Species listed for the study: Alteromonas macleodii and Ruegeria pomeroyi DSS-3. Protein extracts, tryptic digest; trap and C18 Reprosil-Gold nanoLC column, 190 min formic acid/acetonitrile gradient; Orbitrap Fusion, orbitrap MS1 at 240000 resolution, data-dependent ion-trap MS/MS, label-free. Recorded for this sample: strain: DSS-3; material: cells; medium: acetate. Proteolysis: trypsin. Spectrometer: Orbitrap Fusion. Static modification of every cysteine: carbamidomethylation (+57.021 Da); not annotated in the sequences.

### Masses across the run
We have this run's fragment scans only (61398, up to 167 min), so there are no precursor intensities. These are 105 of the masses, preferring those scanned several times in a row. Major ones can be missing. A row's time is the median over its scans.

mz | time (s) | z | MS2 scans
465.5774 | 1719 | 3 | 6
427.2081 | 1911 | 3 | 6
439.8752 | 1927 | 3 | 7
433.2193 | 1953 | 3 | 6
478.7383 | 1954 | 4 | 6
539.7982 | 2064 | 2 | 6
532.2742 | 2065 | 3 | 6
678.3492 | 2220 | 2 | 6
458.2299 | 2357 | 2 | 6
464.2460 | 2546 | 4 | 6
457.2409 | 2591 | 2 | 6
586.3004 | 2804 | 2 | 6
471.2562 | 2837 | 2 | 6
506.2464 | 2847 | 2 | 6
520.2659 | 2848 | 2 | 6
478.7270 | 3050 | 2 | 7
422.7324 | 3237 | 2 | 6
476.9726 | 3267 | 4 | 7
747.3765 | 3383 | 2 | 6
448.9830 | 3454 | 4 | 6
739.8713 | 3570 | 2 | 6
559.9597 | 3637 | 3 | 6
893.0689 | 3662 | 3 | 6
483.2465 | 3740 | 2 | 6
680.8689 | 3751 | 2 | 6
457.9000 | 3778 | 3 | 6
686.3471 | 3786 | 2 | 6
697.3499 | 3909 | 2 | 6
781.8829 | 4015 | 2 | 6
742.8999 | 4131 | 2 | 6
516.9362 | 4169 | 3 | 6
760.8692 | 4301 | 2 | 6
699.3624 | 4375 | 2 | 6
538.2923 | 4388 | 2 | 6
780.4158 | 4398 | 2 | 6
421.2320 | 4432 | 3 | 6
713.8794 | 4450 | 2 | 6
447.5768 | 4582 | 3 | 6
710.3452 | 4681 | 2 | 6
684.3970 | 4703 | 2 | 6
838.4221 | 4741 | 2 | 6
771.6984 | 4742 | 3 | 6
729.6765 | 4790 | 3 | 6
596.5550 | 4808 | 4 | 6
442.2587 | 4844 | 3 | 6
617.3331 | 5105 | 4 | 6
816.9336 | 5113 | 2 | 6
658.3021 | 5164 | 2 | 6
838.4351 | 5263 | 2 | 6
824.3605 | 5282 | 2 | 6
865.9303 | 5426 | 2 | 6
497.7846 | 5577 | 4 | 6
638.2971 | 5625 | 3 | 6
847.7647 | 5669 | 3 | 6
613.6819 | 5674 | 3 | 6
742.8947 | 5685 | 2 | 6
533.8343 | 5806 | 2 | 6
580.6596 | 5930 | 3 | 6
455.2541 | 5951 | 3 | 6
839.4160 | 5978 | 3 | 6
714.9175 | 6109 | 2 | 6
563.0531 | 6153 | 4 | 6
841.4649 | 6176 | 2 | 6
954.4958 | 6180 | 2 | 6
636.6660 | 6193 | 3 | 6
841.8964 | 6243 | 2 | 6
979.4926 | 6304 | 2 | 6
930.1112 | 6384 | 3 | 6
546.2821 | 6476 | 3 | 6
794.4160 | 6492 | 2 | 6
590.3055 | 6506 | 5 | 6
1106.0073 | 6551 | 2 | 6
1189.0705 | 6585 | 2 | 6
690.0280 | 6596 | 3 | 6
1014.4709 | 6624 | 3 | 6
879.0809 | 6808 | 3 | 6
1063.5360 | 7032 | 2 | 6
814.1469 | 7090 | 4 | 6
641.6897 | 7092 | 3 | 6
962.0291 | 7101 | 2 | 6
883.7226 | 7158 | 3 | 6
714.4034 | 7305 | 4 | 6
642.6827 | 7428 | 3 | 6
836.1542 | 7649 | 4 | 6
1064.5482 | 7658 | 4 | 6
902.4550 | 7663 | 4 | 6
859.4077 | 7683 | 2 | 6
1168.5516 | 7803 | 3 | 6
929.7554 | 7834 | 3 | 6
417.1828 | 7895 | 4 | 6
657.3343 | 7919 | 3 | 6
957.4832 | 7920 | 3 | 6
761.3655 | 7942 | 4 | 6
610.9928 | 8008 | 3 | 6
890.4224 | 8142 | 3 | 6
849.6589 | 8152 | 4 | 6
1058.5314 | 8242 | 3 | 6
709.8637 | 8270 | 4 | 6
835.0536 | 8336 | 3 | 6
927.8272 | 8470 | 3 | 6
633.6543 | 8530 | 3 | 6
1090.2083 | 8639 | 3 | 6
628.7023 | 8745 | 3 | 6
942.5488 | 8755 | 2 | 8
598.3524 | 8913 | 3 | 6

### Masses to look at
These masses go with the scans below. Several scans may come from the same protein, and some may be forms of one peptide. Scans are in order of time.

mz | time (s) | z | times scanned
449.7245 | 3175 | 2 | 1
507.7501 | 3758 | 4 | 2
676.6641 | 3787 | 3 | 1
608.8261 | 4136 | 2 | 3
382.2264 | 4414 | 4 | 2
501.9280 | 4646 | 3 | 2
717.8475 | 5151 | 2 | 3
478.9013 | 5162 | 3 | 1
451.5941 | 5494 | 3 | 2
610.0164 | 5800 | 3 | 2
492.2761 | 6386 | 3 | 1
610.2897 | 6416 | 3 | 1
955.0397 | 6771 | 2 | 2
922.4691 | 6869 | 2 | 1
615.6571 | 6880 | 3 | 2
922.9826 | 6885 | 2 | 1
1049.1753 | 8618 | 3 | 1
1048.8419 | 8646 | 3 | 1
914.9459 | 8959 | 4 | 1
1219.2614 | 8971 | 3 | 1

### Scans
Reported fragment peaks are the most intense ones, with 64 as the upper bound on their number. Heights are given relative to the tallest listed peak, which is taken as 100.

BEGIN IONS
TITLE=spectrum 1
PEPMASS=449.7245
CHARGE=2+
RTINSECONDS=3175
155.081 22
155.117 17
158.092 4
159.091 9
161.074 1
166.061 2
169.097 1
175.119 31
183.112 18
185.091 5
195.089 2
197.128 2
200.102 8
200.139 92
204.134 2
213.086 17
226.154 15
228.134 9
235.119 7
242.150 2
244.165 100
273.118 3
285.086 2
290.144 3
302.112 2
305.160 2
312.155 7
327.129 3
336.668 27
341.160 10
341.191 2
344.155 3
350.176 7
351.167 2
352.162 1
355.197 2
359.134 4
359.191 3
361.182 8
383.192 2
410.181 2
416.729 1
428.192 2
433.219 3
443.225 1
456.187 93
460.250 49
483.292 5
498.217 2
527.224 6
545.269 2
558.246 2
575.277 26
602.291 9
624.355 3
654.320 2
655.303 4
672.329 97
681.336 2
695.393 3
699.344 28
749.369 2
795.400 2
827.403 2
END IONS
Candidate sequences:
1. AGAPGWDPK (0.99)
Fragment assignments:
immonium W 159.091
b_3 200.102
y_2-H2O 226.154
y_2 244.165
int(PGW) 341.160
y_6^2 350.176
int(GWD) 359.134
y_3 359.191
int(PGWD) 456.187
y_4 545.269
y_5 602.291
y_6-H2O 681.336
y_6 699.344
y_8 827.403

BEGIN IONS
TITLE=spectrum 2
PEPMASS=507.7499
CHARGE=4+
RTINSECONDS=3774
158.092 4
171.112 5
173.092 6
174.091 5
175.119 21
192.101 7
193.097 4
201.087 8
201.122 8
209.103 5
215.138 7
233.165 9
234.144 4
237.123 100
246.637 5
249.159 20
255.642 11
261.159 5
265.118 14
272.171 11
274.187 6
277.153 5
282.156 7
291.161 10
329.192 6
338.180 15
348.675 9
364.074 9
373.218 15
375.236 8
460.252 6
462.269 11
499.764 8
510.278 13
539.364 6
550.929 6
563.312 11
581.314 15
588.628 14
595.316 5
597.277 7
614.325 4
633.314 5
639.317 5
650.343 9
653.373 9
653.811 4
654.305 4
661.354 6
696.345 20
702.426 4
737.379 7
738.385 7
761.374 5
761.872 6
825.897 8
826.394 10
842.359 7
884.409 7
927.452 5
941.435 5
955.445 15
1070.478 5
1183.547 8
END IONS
Candidate sequences:
1. TYIETRPDDGALDAHTPR (0.99)
Fragment assignments:
y_1-NH3 158.092
y_1 175.119
int(AH) 209.103
a_2 237.123
y_4-H2O^2 246.637
int(YI-CO) 249.159
y_4^2 255.642
b_2 265.118
y_2 272.171
int(YI) 277.153
y_5-H2O^2 282.156
y_5^2 291.161
y_6^2 348.675
y_3 373.218
y_4 510.278
y_15^3 550.929
y_5-H2O 563.312
y_5 581.314
y_16^3 588.628
y_6 696.345
y_14^2 761.374
y_14^2+i 761.872
y_15^2 825.897
y_15^2+i 826.394
y_17-NH3^2 955.445

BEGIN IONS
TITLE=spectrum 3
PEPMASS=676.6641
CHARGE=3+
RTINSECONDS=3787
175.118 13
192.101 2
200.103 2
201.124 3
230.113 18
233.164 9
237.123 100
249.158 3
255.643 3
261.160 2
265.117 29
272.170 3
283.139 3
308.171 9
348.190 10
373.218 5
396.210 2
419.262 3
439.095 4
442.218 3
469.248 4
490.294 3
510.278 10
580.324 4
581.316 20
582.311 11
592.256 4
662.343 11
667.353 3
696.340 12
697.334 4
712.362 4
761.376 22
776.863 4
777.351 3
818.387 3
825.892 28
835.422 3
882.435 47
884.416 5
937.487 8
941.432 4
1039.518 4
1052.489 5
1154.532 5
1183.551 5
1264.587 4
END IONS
The same neutral mass as scan 2, at another charge and at about the same time. Shared peaks include scan 2's y_2, y_3, y_4, y_4^2, y_5, y_6, y_14^2 and y_15^2.
Candidate sequences:
1. TYIETRPDDGALDAHTPR (0.99)
Fragment assignments:
y_1 175.118
a_2 237.123
y_4^2 255.643
b_2 265.117
y_2 272.170
y_3 373.218
y_7-H2O^2 396.210
y_9^2 469.248
y_4 510.278
y_5 581.316
y_6 696.340
y_14^2 761.376
y_15^2 825.892
y_16^2 882.435
y_9 937.487
y_12 1264.587

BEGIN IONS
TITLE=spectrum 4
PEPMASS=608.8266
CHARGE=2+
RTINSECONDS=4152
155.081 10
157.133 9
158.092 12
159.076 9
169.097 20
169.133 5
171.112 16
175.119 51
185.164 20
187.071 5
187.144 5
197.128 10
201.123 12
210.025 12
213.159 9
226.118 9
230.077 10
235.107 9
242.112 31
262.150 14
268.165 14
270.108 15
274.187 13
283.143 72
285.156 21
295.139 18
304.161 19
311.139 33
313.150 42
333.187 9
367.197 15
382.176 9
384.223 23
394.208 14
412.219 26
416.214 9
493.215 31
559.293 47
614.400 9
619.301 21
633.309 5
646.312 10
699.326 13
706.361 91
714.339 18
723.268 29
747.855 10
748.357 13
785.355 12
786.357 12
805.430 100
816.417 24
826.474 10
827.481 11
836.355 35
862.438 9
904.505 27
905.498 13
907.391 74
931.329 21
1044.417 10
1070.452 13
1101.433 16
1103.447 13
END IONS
Candidate sequences:
1. SGPAVVFGAGGAAR (0.90)
Fragment assignments:
y_1-NH3 158.092
y_1 175.119
int(GPA) 226.118
b_3 242.112
int(PAV) 268.165
a_4 285.156
b_4-H2O 295.139
b_4 313.150
a_5 384.223
b_5-H2O 394.208
b_5 412.219
y_7 559.293
y_8 706.361
y_9 805.430
y_10 904.505
Probable co-eluting peptide: FYALDDCGTR, charge 2, m/z 609.27; its peaks: b_2 311.139, y_3 333.187, b_3 382.176, y_4 493.215, y_6 723.268, y_7 836.355, y_8 907.391, y_9 1070.452

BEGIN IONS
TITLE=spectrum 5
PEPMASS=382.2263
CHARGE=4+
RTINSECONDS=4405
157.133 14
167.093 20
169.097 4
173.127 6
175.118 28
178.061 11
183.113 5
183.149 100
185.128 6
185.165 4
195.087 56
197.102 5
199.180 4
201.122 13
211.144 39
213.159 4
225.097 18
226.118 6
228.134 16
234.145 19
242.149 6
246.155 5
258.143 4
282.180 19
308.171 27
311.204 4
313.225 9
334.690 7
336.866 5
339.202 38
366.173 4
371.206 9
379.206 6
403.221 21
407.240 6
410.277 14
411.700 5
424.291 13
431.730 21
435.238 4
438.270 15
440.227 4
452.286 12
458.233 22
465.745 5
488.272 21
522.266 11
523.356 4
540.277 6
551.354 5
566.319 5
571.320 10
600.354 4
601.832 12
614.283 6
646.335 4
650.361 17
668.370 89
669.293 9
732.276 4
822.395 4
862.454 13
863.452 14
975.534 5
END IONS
Candidate sequences:
1. IPLAGVIGHPISHSK (0.99)
Fragment assignments:
int(LA-CO) 157.133
int(GH-CO) 167.093
int(IS-CO) 173.127
int(IS-H2O) 183.113
a_2 183.149
int(LA) 185.128
int(VI-CO) 185.165
int(GH) 195.087
int(SH-CO) 197.102
int(IS) 201.122
b_2 211.144
int(VI) 213.159
int(SH) 225.097
int(AGV) 228.134
y_2 234.145
int(LAG) 242.149
int(PLA) 282.180
int(IGH) 308.171
y_6^2 334.690
int(PLAG) 339.202
y_3 371.206
y_7^2 403.221
int(VIGH) 407.240
a_5 424.291
y_8^2 431.730
int(HPIS) 435.238
int(PLAGV) 438.270
y_4-H2O 440.227
b_5 452.286
y_4 458.233
y_9^2 488.272
int(PISHS) 522.266
a_6 523.356
b_6 551.354
y_11^2 566.319
y_5 571.320
y_12^2 601.832
y_6-H2O 650.361
y_6 668.370
y_8 862.454
y_8+i 863.452
y_9 975.534

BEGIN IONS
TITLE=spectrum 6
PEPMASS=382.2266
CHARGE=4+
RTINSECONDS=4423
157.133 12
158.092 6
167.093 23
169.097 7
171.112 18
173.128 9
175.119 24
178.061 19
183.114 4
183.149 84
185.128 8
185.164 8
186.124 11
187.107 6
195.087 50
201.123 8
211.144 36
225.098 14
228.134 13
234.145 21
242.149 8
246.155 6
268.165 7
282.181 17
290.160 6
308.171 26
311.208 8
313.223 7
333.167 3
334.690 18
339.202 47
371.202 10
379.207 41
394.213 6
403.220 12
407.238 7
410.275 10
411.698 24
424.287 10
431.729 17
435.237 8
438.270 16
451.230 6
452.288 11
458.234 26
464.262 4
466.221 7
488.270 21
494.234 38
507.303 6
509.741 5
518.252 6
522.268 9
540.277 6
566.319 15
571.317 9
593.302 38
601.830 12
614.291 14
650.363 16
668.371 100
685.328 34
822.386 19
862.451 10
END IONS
The same precursor as scan 5 and at about the same time. Recurring here: scan 5's y_6, y_6^2, y_7^2, y_8, y_8^2, y_9^2, y_11^2 and y_12^2.
Candidate sequences:
1. IPLAGVIGHPISHSK (0.99)
Fragment assignments:
a_2 183.149
b_2 211.144
int(AGV) 228.134
y_2 234.145
int(LAG) 242.149
int(PLA) 282.181
int(IGH) 308.171
y_6^2 334.690
int(PLAG) 339.202
y_3 371.202
y_7-H2O^2 394.213
y_7^2 403.220
int(VIGH) 407.238
y_8^2 431.729
int(HPIS) 435.237
int(PLAGV) 438.270
b_5 452.288
y_4 458.234
y_9^2 488.270
int(PISHS) 522.268
y_11^2 566.319
y_5 571.317
y_12^2 601.830
y_6-H2O 650.363
y_6 668.371
y_8 862.451

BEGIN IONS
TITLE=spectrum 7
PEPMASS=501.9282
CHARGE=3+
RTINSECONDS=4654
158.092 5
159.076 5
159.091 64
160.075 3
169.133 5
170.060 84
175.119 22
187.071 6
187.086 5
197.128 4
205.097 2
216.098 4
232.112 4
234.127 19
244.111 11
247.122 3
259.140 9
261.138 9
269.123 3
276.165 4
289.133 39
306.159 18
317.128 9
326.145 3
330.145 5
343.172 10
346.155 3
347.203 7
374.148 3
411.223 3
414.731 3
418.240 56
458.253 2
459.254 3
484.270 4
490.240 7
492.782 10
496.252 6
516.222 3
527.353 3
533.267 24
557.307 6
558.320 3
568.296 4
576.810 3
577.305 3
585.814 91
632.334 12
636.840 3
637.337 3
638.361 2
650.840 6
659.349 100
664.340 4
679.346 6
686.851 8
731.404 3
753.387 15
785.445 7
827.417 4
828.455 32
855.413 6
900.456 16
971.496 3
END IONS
Candidate sequences:
1. WFGERPVVDAATR (0.99)
Fragment assignments:
y_1-NH3 158.092
int(GE-CO) 159.076
immonium W 159.091
int(PV-CO) 169.133
y_1 175.119
int(GE) 187.071
int(PV) 197.128
int(FG) 205.097
y_2-NH3 259.140
y_2 276.165
a_2 306.159
int(GER) 343.172
y_3 347.203
int(PVVD) 411.223
y_8^2 414.731
y_4 418.240
y_9-NH3^2 484.270
int(FGER) 490.240
y_9^2 492.782
precursor-NH3^3 496.252
y_5 533.267
y_10^2 557.307
y_11-H2O^2 576.810
y_11-NH3^2 577.305
y_11^2 585.814
y_6 632.334
y_12-NH3^2 650.840
y_12^2 659.349
y_7 731.404
y_8 828.455
b_7-NH3 855.413

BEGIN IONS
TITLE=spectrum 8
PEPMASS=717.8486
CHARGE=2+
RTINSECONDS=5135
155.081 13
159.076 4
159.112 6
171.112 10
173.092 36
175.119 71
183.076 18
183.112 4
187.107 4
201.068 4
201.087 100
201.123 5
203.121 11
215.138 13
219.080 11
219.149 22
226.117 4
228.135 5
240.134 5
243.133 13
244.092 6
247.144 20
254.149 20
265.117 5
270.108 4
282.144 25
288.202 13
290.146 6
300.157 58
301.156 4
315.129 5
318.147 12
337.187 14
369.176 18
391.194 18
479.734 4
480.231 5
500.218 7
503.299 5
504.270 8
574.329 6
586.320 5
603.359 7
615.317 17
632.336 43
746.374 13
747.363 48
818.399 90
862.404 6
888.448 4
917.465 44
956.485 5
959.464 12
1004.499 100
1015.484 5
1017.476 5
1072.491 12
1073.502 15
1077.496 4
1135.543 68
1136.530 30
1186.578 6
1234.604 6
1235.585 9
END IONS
Candidate sequences:
1. EAVMSVADQITDR (0.99)
Fragment assignments:
int(SV-CO) 159.112
int(AV) 171.112
a_2 173.092
y_1 175.119
b_2-H2O 183.076
int(SV) 187.107
int(MS-H2O) 201.068
b_2 201.087
int(IT) 215.138
int(MS) 219.080
int(DQ) 244.092
b_3-H2O 282.144
y_2 290.146
b_3 300.157
int(ADQ) 315.129
int(VMS) 318.147
y_3 391.194
b_5-H2O 500.218
y_4 504.270
y_5-NH3 615.317
y_5 632.336
y_6 747.363
y_7 818.399
y_8 917.465
y_9 1004.499
y_10 1135.543
y_11 1234.604

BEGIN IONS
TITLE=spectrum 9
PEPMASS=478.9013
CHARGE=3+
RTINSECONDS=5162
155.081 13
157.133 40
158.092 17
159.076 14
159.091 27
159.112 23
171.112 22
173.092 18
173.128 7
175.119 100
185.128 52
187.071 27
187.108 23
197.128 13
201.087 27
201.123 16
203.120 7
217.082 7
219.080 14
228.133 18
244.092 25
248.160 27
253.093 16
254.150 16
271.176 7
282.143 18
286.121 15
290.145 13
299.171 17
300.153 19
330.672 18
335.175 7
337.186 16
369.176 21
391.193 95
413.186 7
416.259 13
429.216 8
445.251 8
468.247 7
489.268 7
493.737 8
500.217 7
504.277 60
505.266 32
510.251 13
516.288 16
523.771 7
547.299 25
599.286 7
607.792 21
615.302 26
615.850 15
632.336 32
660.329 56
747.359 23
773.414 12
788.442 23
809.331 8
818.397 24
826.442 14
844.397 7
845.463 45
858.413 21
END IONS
Same neutral mass as scan 8, at another charge and at about the same time. The peaks in common include scan 8's b_3, y_1, y_2, y_3, y_4, y_5, y_6 and y_7.
Candidate sequences:
1. EAVMSVADQITDR (0.99)
Fragment assignments:
y_1-NH3 158.092
a_2 173.092
y_1 175.119
b_2 201.087
b_3-H2O 282.143
y_2 290.145
b_3 300.153
y_3 391.193
b_4-H2O 413.186
b_5-H2O 500.217
y_4 504.277
b_6-H2O 599.286
y_5-NH3 615.302
y_5 632.336
y_6 747.359
y_7 818.397

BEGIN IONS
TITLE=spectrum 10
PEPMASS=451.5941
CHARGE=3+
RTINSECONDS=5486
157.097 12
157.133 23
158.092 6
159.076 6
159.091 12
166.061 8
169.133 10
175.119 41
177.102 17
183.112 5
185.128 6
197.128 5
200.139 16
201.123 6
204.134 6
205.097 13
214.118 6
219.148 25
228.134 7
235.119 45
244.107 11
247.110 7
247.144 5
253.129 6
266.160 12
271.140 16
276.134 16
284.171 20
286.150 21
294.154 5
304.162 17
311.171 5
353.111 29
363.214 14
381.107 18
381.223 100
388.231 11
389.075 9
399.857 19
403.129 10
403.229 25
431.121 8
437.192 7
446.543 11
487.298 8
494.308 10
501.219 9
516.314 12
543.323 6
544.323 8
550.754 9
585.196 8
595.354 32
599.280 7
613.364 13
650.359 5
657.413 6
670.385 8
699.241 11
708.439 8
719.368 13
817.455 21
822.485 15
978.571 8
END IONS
Candidate sequences:
1. AGFVGVNITIPHK (0.99)
Fragment assignments:
y_2-H2O 266.160
int(GVN) 271.140
b_3 276.134
y_2 284.171
y_3-H2O 363.214
y_3 381.223
y_7-NH3^2 403.229
y_4 494.308
y_5 595.354
y_6 708.439
y_7 822.485
y_9 978.571

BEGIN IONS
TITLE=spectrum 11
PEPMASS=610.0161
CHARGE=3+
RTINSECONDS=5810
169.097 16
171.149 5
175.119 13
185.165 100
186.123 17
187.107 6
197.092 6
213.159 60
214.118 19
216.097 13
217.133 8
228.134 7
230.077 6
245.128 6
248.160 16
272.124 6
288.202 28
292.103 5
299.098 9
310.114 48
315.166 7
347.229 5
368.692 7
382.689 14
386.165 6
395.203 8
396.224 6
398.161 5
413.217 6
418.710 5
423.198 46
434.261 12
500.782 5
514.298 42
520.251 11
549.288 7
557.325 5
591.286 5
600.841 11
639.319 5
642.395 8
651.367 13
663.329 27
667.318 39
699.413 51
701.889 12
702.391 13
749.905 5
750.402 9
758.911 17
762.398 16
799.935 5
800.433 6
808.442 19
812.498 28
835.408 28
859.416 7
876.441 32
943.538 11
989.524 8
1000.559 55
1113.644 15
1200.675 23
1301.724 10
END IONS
Candidate sequences:
1. LVVNTTSLGMIGKPELR (0.99)
Fragment assignments:
y_1 175.119
a_2 185.165
int(GK) 186.123
b_2 213.159
int(VN) 214.118
int(NT) 216.097
y_2 288.202
int(VNT) 315.166
y_9^2 500.782
y_4 514.298
y_10^2 557.325
y_11^2 600.841
y_5 642.395
y_12^2 651.367
y_6 699.413
y_13^2 701.889
y_13^2+i 702.391
y_14-H2O^2 749.905
y_14-NH3^2 750.402
y_14^2 758.911
y_15-NH3^2 799.935
y_15-NH3^2+i 800.433
y_15^2 808.442
y_7 812.498
y_8 943.538
y_9 1000.559
y_10 1113.644
y_11 1200.675
y_12 1301.724
Probable co-eluting peptide: DGHLPFPAINVNDSVTK, charge 3, m/z 608.65; its peaks: y_2 248.160, b_3 310.114, y_3 347.229, b_4 423.198, y_4 434.261, b_5 520.251, y_5 549.288, y_6 663.329, b_6 667.318, y_7 762.398, b_8 835.408, y_8 876.441, y_9 989.524

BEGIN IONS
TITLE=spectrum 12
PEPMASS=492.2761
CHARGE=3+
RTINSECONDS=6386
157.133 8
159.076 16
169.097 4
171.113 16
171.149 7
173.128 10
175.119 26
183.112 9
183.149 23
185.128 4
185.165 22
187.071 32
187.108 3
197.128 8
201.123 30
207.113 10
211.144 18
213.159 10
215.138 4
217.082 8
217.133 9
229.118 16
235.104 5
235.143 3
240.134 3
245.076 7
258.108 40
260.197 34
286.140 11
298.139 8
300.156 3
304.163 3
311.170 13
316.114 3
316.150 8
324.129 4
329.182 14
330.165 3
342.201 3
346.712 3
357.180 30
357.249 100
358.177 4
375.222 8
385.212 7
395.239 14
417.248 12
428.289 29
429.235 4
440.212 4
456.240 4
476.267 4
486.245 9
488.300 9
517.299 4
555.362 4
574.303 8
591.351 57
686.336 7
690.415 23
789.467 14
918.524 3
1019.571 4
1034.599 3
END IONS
Candidate sequences:
1. ADAVVTDLVYAPLK (0.99)
Fragment assignments:
a_2 159.076
int(AP) 169.097
int(AV) 171.113
int(VT-CO) 173.128
int(VT-H2O) 183.112
int(PL-CO) 183.149
int(LV-CO) 185.165
b_2 187.071
int(VT) 201.123
int(PL) 211.144
int(LV) 213.159
int(TD) 217.082
int(DL) 229.118
b_3 258.108
y_2 260.197
int(DAV) 286.140
int(VTD-H2O) 298.139
int(VTD) 316.150
a_4 329.182
int(TDL) 330.165
b_4 357.180
y_3 357.249
y_4 428.289
int(VTDL) 429.235
b_5 456.240
y_5 591.351
y_6 690.415
y_8 918.524
y_9 1019.571

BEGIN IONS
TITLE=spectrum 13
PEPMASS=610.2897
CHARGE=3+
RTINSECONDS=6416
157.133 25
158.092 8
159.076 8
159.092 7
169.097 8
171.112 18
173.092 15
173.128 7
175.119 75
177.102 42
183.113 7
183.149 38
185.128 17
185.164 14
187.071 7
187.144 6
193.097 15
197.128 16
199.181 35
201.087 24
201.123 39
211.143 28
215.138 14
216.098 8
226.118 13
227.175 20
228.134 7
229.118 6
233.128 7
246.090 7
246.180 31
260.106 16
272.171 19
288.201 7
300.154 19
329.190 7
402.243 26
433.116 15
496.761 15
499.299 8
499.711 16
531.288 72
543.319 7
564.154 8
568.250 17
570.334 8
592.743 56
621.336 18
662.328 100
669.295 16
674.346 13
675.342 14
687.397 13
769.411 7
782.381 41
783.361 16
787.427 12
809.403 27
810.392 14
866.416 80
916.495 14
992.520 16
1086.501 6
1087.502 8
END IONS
Candidate sequences:
1. ILADNTDGYGFMENLR (0.99)
Fragment assignments:
y_1-NH3 158.092
y_1 175.119
a_2 199.181
b_2 227.175
y_2 288.201
int(LAD) 300.154
y_3 402.243
y_4 531.288
y_5 662.328
y_6 809.403
y_7 866.416
y_9 1086.501
y_9+i 1087.502

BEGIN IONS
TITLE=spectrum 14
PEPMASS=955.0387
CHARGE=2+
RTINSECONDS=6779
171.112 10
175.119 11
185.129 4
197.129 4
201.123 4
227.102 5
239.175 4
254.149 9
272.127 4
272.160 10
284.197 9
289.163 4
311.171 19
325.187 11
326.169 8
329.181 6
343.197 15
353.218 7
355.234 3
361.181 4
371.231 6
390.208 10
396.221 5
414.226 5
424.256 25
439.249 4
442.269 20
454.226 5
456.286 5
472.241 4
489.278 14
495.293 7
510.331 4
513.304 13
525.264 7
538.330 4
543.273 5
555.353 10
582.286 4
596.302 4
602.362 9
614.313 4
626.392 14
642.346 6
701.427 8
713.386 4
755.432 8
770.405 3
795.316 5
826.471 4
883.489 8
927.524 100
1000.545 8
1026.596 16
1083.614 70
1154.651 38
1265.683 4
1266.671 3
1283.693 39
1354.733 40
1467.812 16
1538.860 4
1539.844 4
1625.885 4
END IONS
Candidate sequences:
1. AVISALAEAGVPEVIVTNR (0.99)
Fragment assignments:
b_2 171.112
y_1 175.119
int(AL) 185.129
int(VP) 197.129
int(IS) 201.123
int(PE) 227.102
int(GVP) 254.149
int(ISA) 272.160
b_3 284.197
y_2 289.163
int(AGVP) 325.187
int(VPE) 326.169
int(SALA) 343.197
b_4-H2O 353.218
b_4 371.231
y_3 390.208
b_5-H2O 424.256
b_5 442.269
y_4 489.278
b_6 555.353
y_5 602.362
b_7 626.392
y_12^2 642.346
y_6 701.427
b_8 755.432
b_9 826.471
b_10 883.489
y_8 927.524
y_9 1026.596
y_10 1083.614
y_11 1154.651
y_12-H2O 1265.683
y_12-NH3 1266.671
y_12 1283.693
y_13 1354.733
y_14 1467.812
y_15 1538.860
y_16 1625.885

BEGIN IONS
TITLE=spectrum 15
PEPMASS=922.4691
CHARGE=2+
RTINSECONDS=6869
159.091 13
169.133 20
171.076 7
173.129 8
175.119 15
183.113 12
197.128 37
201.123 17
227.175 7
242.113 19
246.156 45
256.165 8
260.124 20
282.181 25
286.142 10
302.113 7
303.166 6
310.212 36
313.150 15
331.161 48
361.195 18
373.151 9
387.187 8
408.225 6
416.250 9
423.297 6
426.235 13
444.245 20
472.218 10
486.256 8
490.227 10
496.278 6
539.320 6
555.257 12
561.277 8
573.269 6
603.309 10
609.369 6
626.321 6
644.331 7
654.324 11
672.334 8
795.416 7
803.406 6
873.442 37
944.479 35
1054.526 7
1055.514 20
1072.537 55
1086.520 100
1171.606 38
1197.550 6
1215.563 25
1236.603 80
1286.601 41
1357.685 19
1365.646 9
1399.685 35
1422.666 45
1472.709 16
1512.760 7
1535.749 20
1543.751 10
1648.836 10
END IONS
Candidate sequences:
1. VTVADWVQAGNVIEDAR via the M+1 peak (0.99)
Fragment assignments:
immonium W 159.091
a_2 173.129
y_1 175.119
b_2-H2O 183.113
b_2 201.123
y_2 246.156
b_3-H2O 282.181
int(VAD) 286.142
int(ADW) 373.151
int(TVAD) 387.187
y_4-H2O 472.218
b_5 486.256
y_4 490.227
y_5 603.309
b_6-H2O 654.324
b_6 672.334
y_8 873.442
y_9 944.479
y_10-H2O 1054.526
y_10-NH3 1055.514
y_10 1072.537
y_11 1171.606
y_12 1357.685
y_13 1472.709
y_14 1543.751

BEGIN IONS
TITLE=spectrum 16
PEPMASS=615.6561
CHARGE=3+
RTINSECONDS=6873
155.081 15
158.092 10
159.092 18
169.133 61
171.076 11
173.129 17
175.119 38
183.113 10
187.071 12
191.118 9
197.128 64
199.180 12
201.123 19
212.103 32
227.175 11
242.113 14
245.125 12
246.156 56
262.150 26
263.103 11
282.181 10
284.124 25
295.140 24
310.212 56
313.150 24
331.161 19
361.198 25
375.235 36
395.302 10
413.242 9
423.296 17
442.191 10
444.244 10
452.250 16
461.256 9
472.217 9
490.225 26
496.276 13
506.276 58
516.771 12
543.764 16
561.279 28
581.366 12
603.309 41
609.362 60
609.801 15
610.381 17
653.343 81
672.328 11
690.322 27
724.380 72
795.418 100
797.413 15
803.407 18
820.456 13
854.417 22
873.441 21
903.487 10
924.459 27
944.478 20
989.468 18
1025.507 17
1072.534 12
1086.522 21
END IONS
Candidate sequences:
1. VTVADWVQAGNVIEDAR via the M+2 peak (0.90)
Fragment assignments:
y_1-NH3 158.092
immonium W 159.092
a_2 173.129
y_1 175.119
b_2-H2O 183.113
b_2 201.123
y_2 246.156
b_3-H2O 282.181
y_4-H2O 472.217
y_4 490.225
y_5 603.309
b_6 672.328
y_8 873.441
y_9 944.478
y_10 1072.534
Probable co-eluting peptide: PVLLGEPNTEAAFMLSR, charge 3, m/z 615.66; its peaks: b_2 197.128, y_2 262.150, b_3 310.212, y_3 375.235, b_4 423.296, y_4 506.276, b_6 609.362, y_5 653.343, y_6 724.380, y_7 795.418, b_8 820.456, y_8 924.459, y_9 1025.507

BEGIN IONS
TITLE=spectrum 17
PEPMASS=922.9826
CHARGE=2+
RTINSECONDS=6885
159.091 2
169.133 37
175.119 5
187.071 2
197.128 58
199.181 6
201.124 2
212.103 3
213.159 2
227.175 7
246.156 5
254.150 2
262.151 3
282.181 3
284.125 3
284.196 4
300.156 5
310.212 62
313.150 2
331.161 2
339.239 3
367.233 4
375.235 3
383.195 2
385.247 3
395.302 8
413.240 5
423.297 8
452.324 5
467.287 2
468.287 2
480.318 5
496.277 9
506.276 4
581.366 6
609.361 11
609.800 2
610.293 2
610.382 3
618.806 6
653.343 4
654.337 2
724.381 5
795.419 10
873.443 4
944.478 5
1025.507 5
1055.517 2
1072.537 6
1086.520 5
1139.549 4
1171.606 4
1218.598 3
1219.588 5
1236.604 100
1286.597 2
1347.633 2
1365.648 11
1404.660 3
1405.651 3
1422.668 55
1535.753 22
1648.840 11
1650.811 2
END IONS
Candidate sequences:
1. PVLLGEPNTEAAFMLSR (0.90)
Fragment assignments:
a_2 169.133
y_1 175.119
int(GE) 187.071
b_2 197.128
int(LL-CO) 199.181
int(LS) 201.124
int(PN) 212.103
int(VL) 213.159
int(LL) 227.175
y_2 262.151
int(GEP) 284.125
int(LLG) 284.196
int(LGE) 300.156
b_3 310.212
int(PNT) 313.150
y_3 375.235
a_4 395.302
int(LLGE) 413.240
b_4 423.297
a_5 452.324
b_5 480.318
y_4 506.276
a_6 581.366
b_6 609.361
y_11-H2O^2 609.800
y_11-NH3^2 610.293
y_11^2 618.806
y_5 653.343
y_6 724.381
y_7 795.419
y_9 1025.507
y_10 1139.549
y_11-H2O 1218.598
y_11-NH3 1219.588
y_11 1236.604
y_12-H2O 1347.633
y_12 1365.648
y_13-H2O 1404.660
y_13-NH3 1405.651
y_13 1422.668
y_14 1535.753
y_15 1648.840

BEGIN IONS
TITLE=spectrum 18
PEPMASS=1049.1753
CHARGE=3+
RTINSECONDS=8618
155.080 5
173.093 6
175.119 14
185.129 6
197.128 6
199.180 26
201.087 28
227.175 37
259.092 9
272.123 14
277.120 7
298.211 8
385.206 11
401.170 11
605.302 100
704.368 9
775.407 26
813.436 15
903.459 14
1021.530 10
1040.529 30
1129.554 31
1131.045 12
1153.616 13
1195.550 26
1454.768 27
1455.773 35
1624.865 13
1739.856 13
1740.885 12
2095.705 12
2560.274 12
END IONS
Candidate sequences:
1. LLAEAEEMGCTTVDGLGMLLHQAVPGFER via the M+1 peak (0.90)
Fragment assignments:
int(PG) 155.080
int(AE-CO) 173.093
y_1 175.119
int(LA) 185.129
int(VP) 197.128
a_2 199.180
int(AE) 201.087
b_2 227.175
int(EE) 259.092
int(AEA) 272.123
int(FE) 277.120
b_3 298.211
int(LAEA) 385.206
y_5 605.302
y_6 704.368
y_7 775.407
y_8 903.459
y_9 1040.529
y_21^2 1129.554
y_10 1153.616
y_13 1454.768
y_13+i 1455.773
y_15 1624.865
y_16 1739.856

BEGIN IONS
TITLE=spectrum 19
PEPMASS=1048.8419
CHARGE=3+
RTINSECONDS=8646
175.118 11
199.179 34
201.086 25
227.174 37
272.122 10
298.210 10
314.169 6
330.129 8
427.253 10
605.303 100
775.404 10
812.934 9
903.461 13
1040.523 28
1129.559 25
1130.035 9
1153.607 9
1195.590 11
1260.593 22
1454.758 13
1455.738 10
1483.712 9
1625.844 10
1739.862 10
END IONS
Candidate sequences:
1. LLAEAEEMGCTTVDGLGMLLHQAVPGFER (0.90)
Fragment assignments:
y_1 175.118
a_2 199.179
int(AE) 201.086
b_2 227.174
int(AEA) 272.122
b_3 298.210
int(LAE) 314.169
int(EAE) 330.129
b_4 427.253
y_5 605.303
y_7 775.404
y_15^2 812.934
y_8 903.461
y_9 1040.523
y_21^2 1129.559
y_10 1153.607
y_13 1454.758
y_16 1739.862

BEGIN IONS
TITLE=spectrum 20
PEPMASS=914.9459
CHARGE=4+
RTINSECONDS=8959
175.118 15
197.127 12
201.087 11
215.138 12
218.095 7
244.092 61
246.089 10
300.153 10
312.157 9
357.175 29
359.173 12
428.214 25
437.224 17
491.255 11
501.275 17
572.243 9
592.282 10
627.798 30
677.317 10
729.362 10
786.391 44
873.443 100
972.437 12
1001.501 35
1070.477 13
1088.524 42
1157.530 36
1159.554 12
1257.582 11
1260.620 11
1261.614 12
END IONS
Candidate sequences:
1. DQLAAGEGDAAALAAELSEIAAEVETASGAPVADSAASR via the M+1 peak (0.90)
Fragment assignments:
y_1 175.118
int(PV) 197.127
int(AE) 201.087
b_2 244.092
int(AEV) 300.153
b_3 357.175
b_4 428.214
y_9^2 437.224
y_5 491.255
y_7 677.317
y_9 873.443
y_11 1001.501
b_12 1070.477
y_12 1088.524
y_13 1159.554
y_14 1260.620
y_14+i 1261.614

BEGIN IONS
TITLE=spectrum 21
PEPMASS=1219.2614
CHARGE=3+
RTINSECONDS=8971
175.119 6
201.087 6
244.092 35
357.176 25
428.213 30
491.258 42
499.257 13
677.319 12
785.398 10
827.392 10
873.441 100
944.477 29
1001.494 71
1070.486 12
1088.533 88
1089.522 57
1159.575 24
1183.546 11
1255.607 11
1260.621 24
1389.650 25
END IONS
Candidate sequences:
1. DQLAAGEGDAAALAAELSEIAAEVETASGAPVADSAASR (0.90)
Fragment assignments:
y_1 175.119
int(AE) 201.087
b_2 244.092
b_3 357.176
b_4 428.213
y_5 491.258
b_5 499.257
y_7 677.319
y_9 873.441
y_10 944.477
y_11 1001.494
b_12 1070.486
y_12 1088.533
y_13 1159.575
b_13 1183.546
y_14 1260.621
y_15 1389.650

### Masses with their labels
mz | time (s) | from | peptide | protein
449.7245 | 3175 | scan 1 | AGAPGWDPK | aroE
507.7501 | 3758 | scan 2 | TYIETRPDDGALDAHTPR | Cytochrome c550, putative (Q5LT99)
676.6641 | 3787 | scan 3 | TYIETRPDDGALDAHTPR | Cytochrome c550, putative (Q5LT99)
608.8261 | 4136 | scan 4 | SGPAVVFGAGGAAR | aroE
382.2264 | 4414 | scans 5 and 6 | IPLAGVIGHPISHSK | aroE
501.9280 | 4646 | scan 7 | WFGERPVVDAATR | aroE
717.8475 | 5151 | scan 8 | EAVMSVADQITDR | aroE
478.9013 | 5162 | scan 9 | EAVMSVADQITDR | aroE
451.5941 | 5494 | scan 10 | AGFVGVNITIPHK | aroE
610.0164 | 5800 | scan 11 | LVVNTTSLGMIGKPELR | aroE
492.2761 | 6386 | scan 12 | ADAVVTDLVYAPLK | aroE
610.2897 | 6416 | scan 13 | ILADNTDGYGFMENLR | aroE
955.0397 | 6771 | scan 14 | AVISALAEAGVPEVIVTNR | aroE
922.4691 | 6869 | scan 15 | VTVADWVQAGNVIEDAR via the M+1 peak | aroE
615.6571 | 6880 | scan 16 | VTVADWVQAGNVIEDAR via the M+2 peak | aroE
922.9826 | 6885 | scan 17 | PVLLGEPNTEAAFMLSR | -
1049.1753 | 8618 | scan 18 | LLAEAEEMGCTTVDGLGMLLHQAVPGFER via the M+1 peak | aroE
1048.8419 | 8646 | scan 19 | LLAEAEEMGCTTVDGLGMLLHQAVPGFER | aroE
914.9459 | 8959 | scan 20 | DQLAAGEGDAAALAAELSEIAAEVETASGAPVADSAASR via the M+1 peak | Cytochrome c550, putative (Q5LT99)
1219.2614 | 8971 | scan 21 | DQLAAGEGDAAALAAELSEIAAEVETASGAPVADSAASR | Cytochrome c550, putative (Q5LT99)

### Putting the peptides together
- Scans 1, 4, 5, 6, 7, 8, 9, 10, 11, 12, 13, 14, 15, 16, 18 and 19: 12 peptides of Shikimate dehydrogenase (NADP(+)) (aroE, Q5LLN1). These scans cover residues 6-20, 58-83, 101-158, 174-207, 215-228 and 231-272 of its 277 residues.
- Scans 2, 3, 20 and 21: 2 peptides of Cytochrome c550, putative (SPO1515, Q5LT99). These scans cover residues 136-153 and 159-197 of its 224 residues.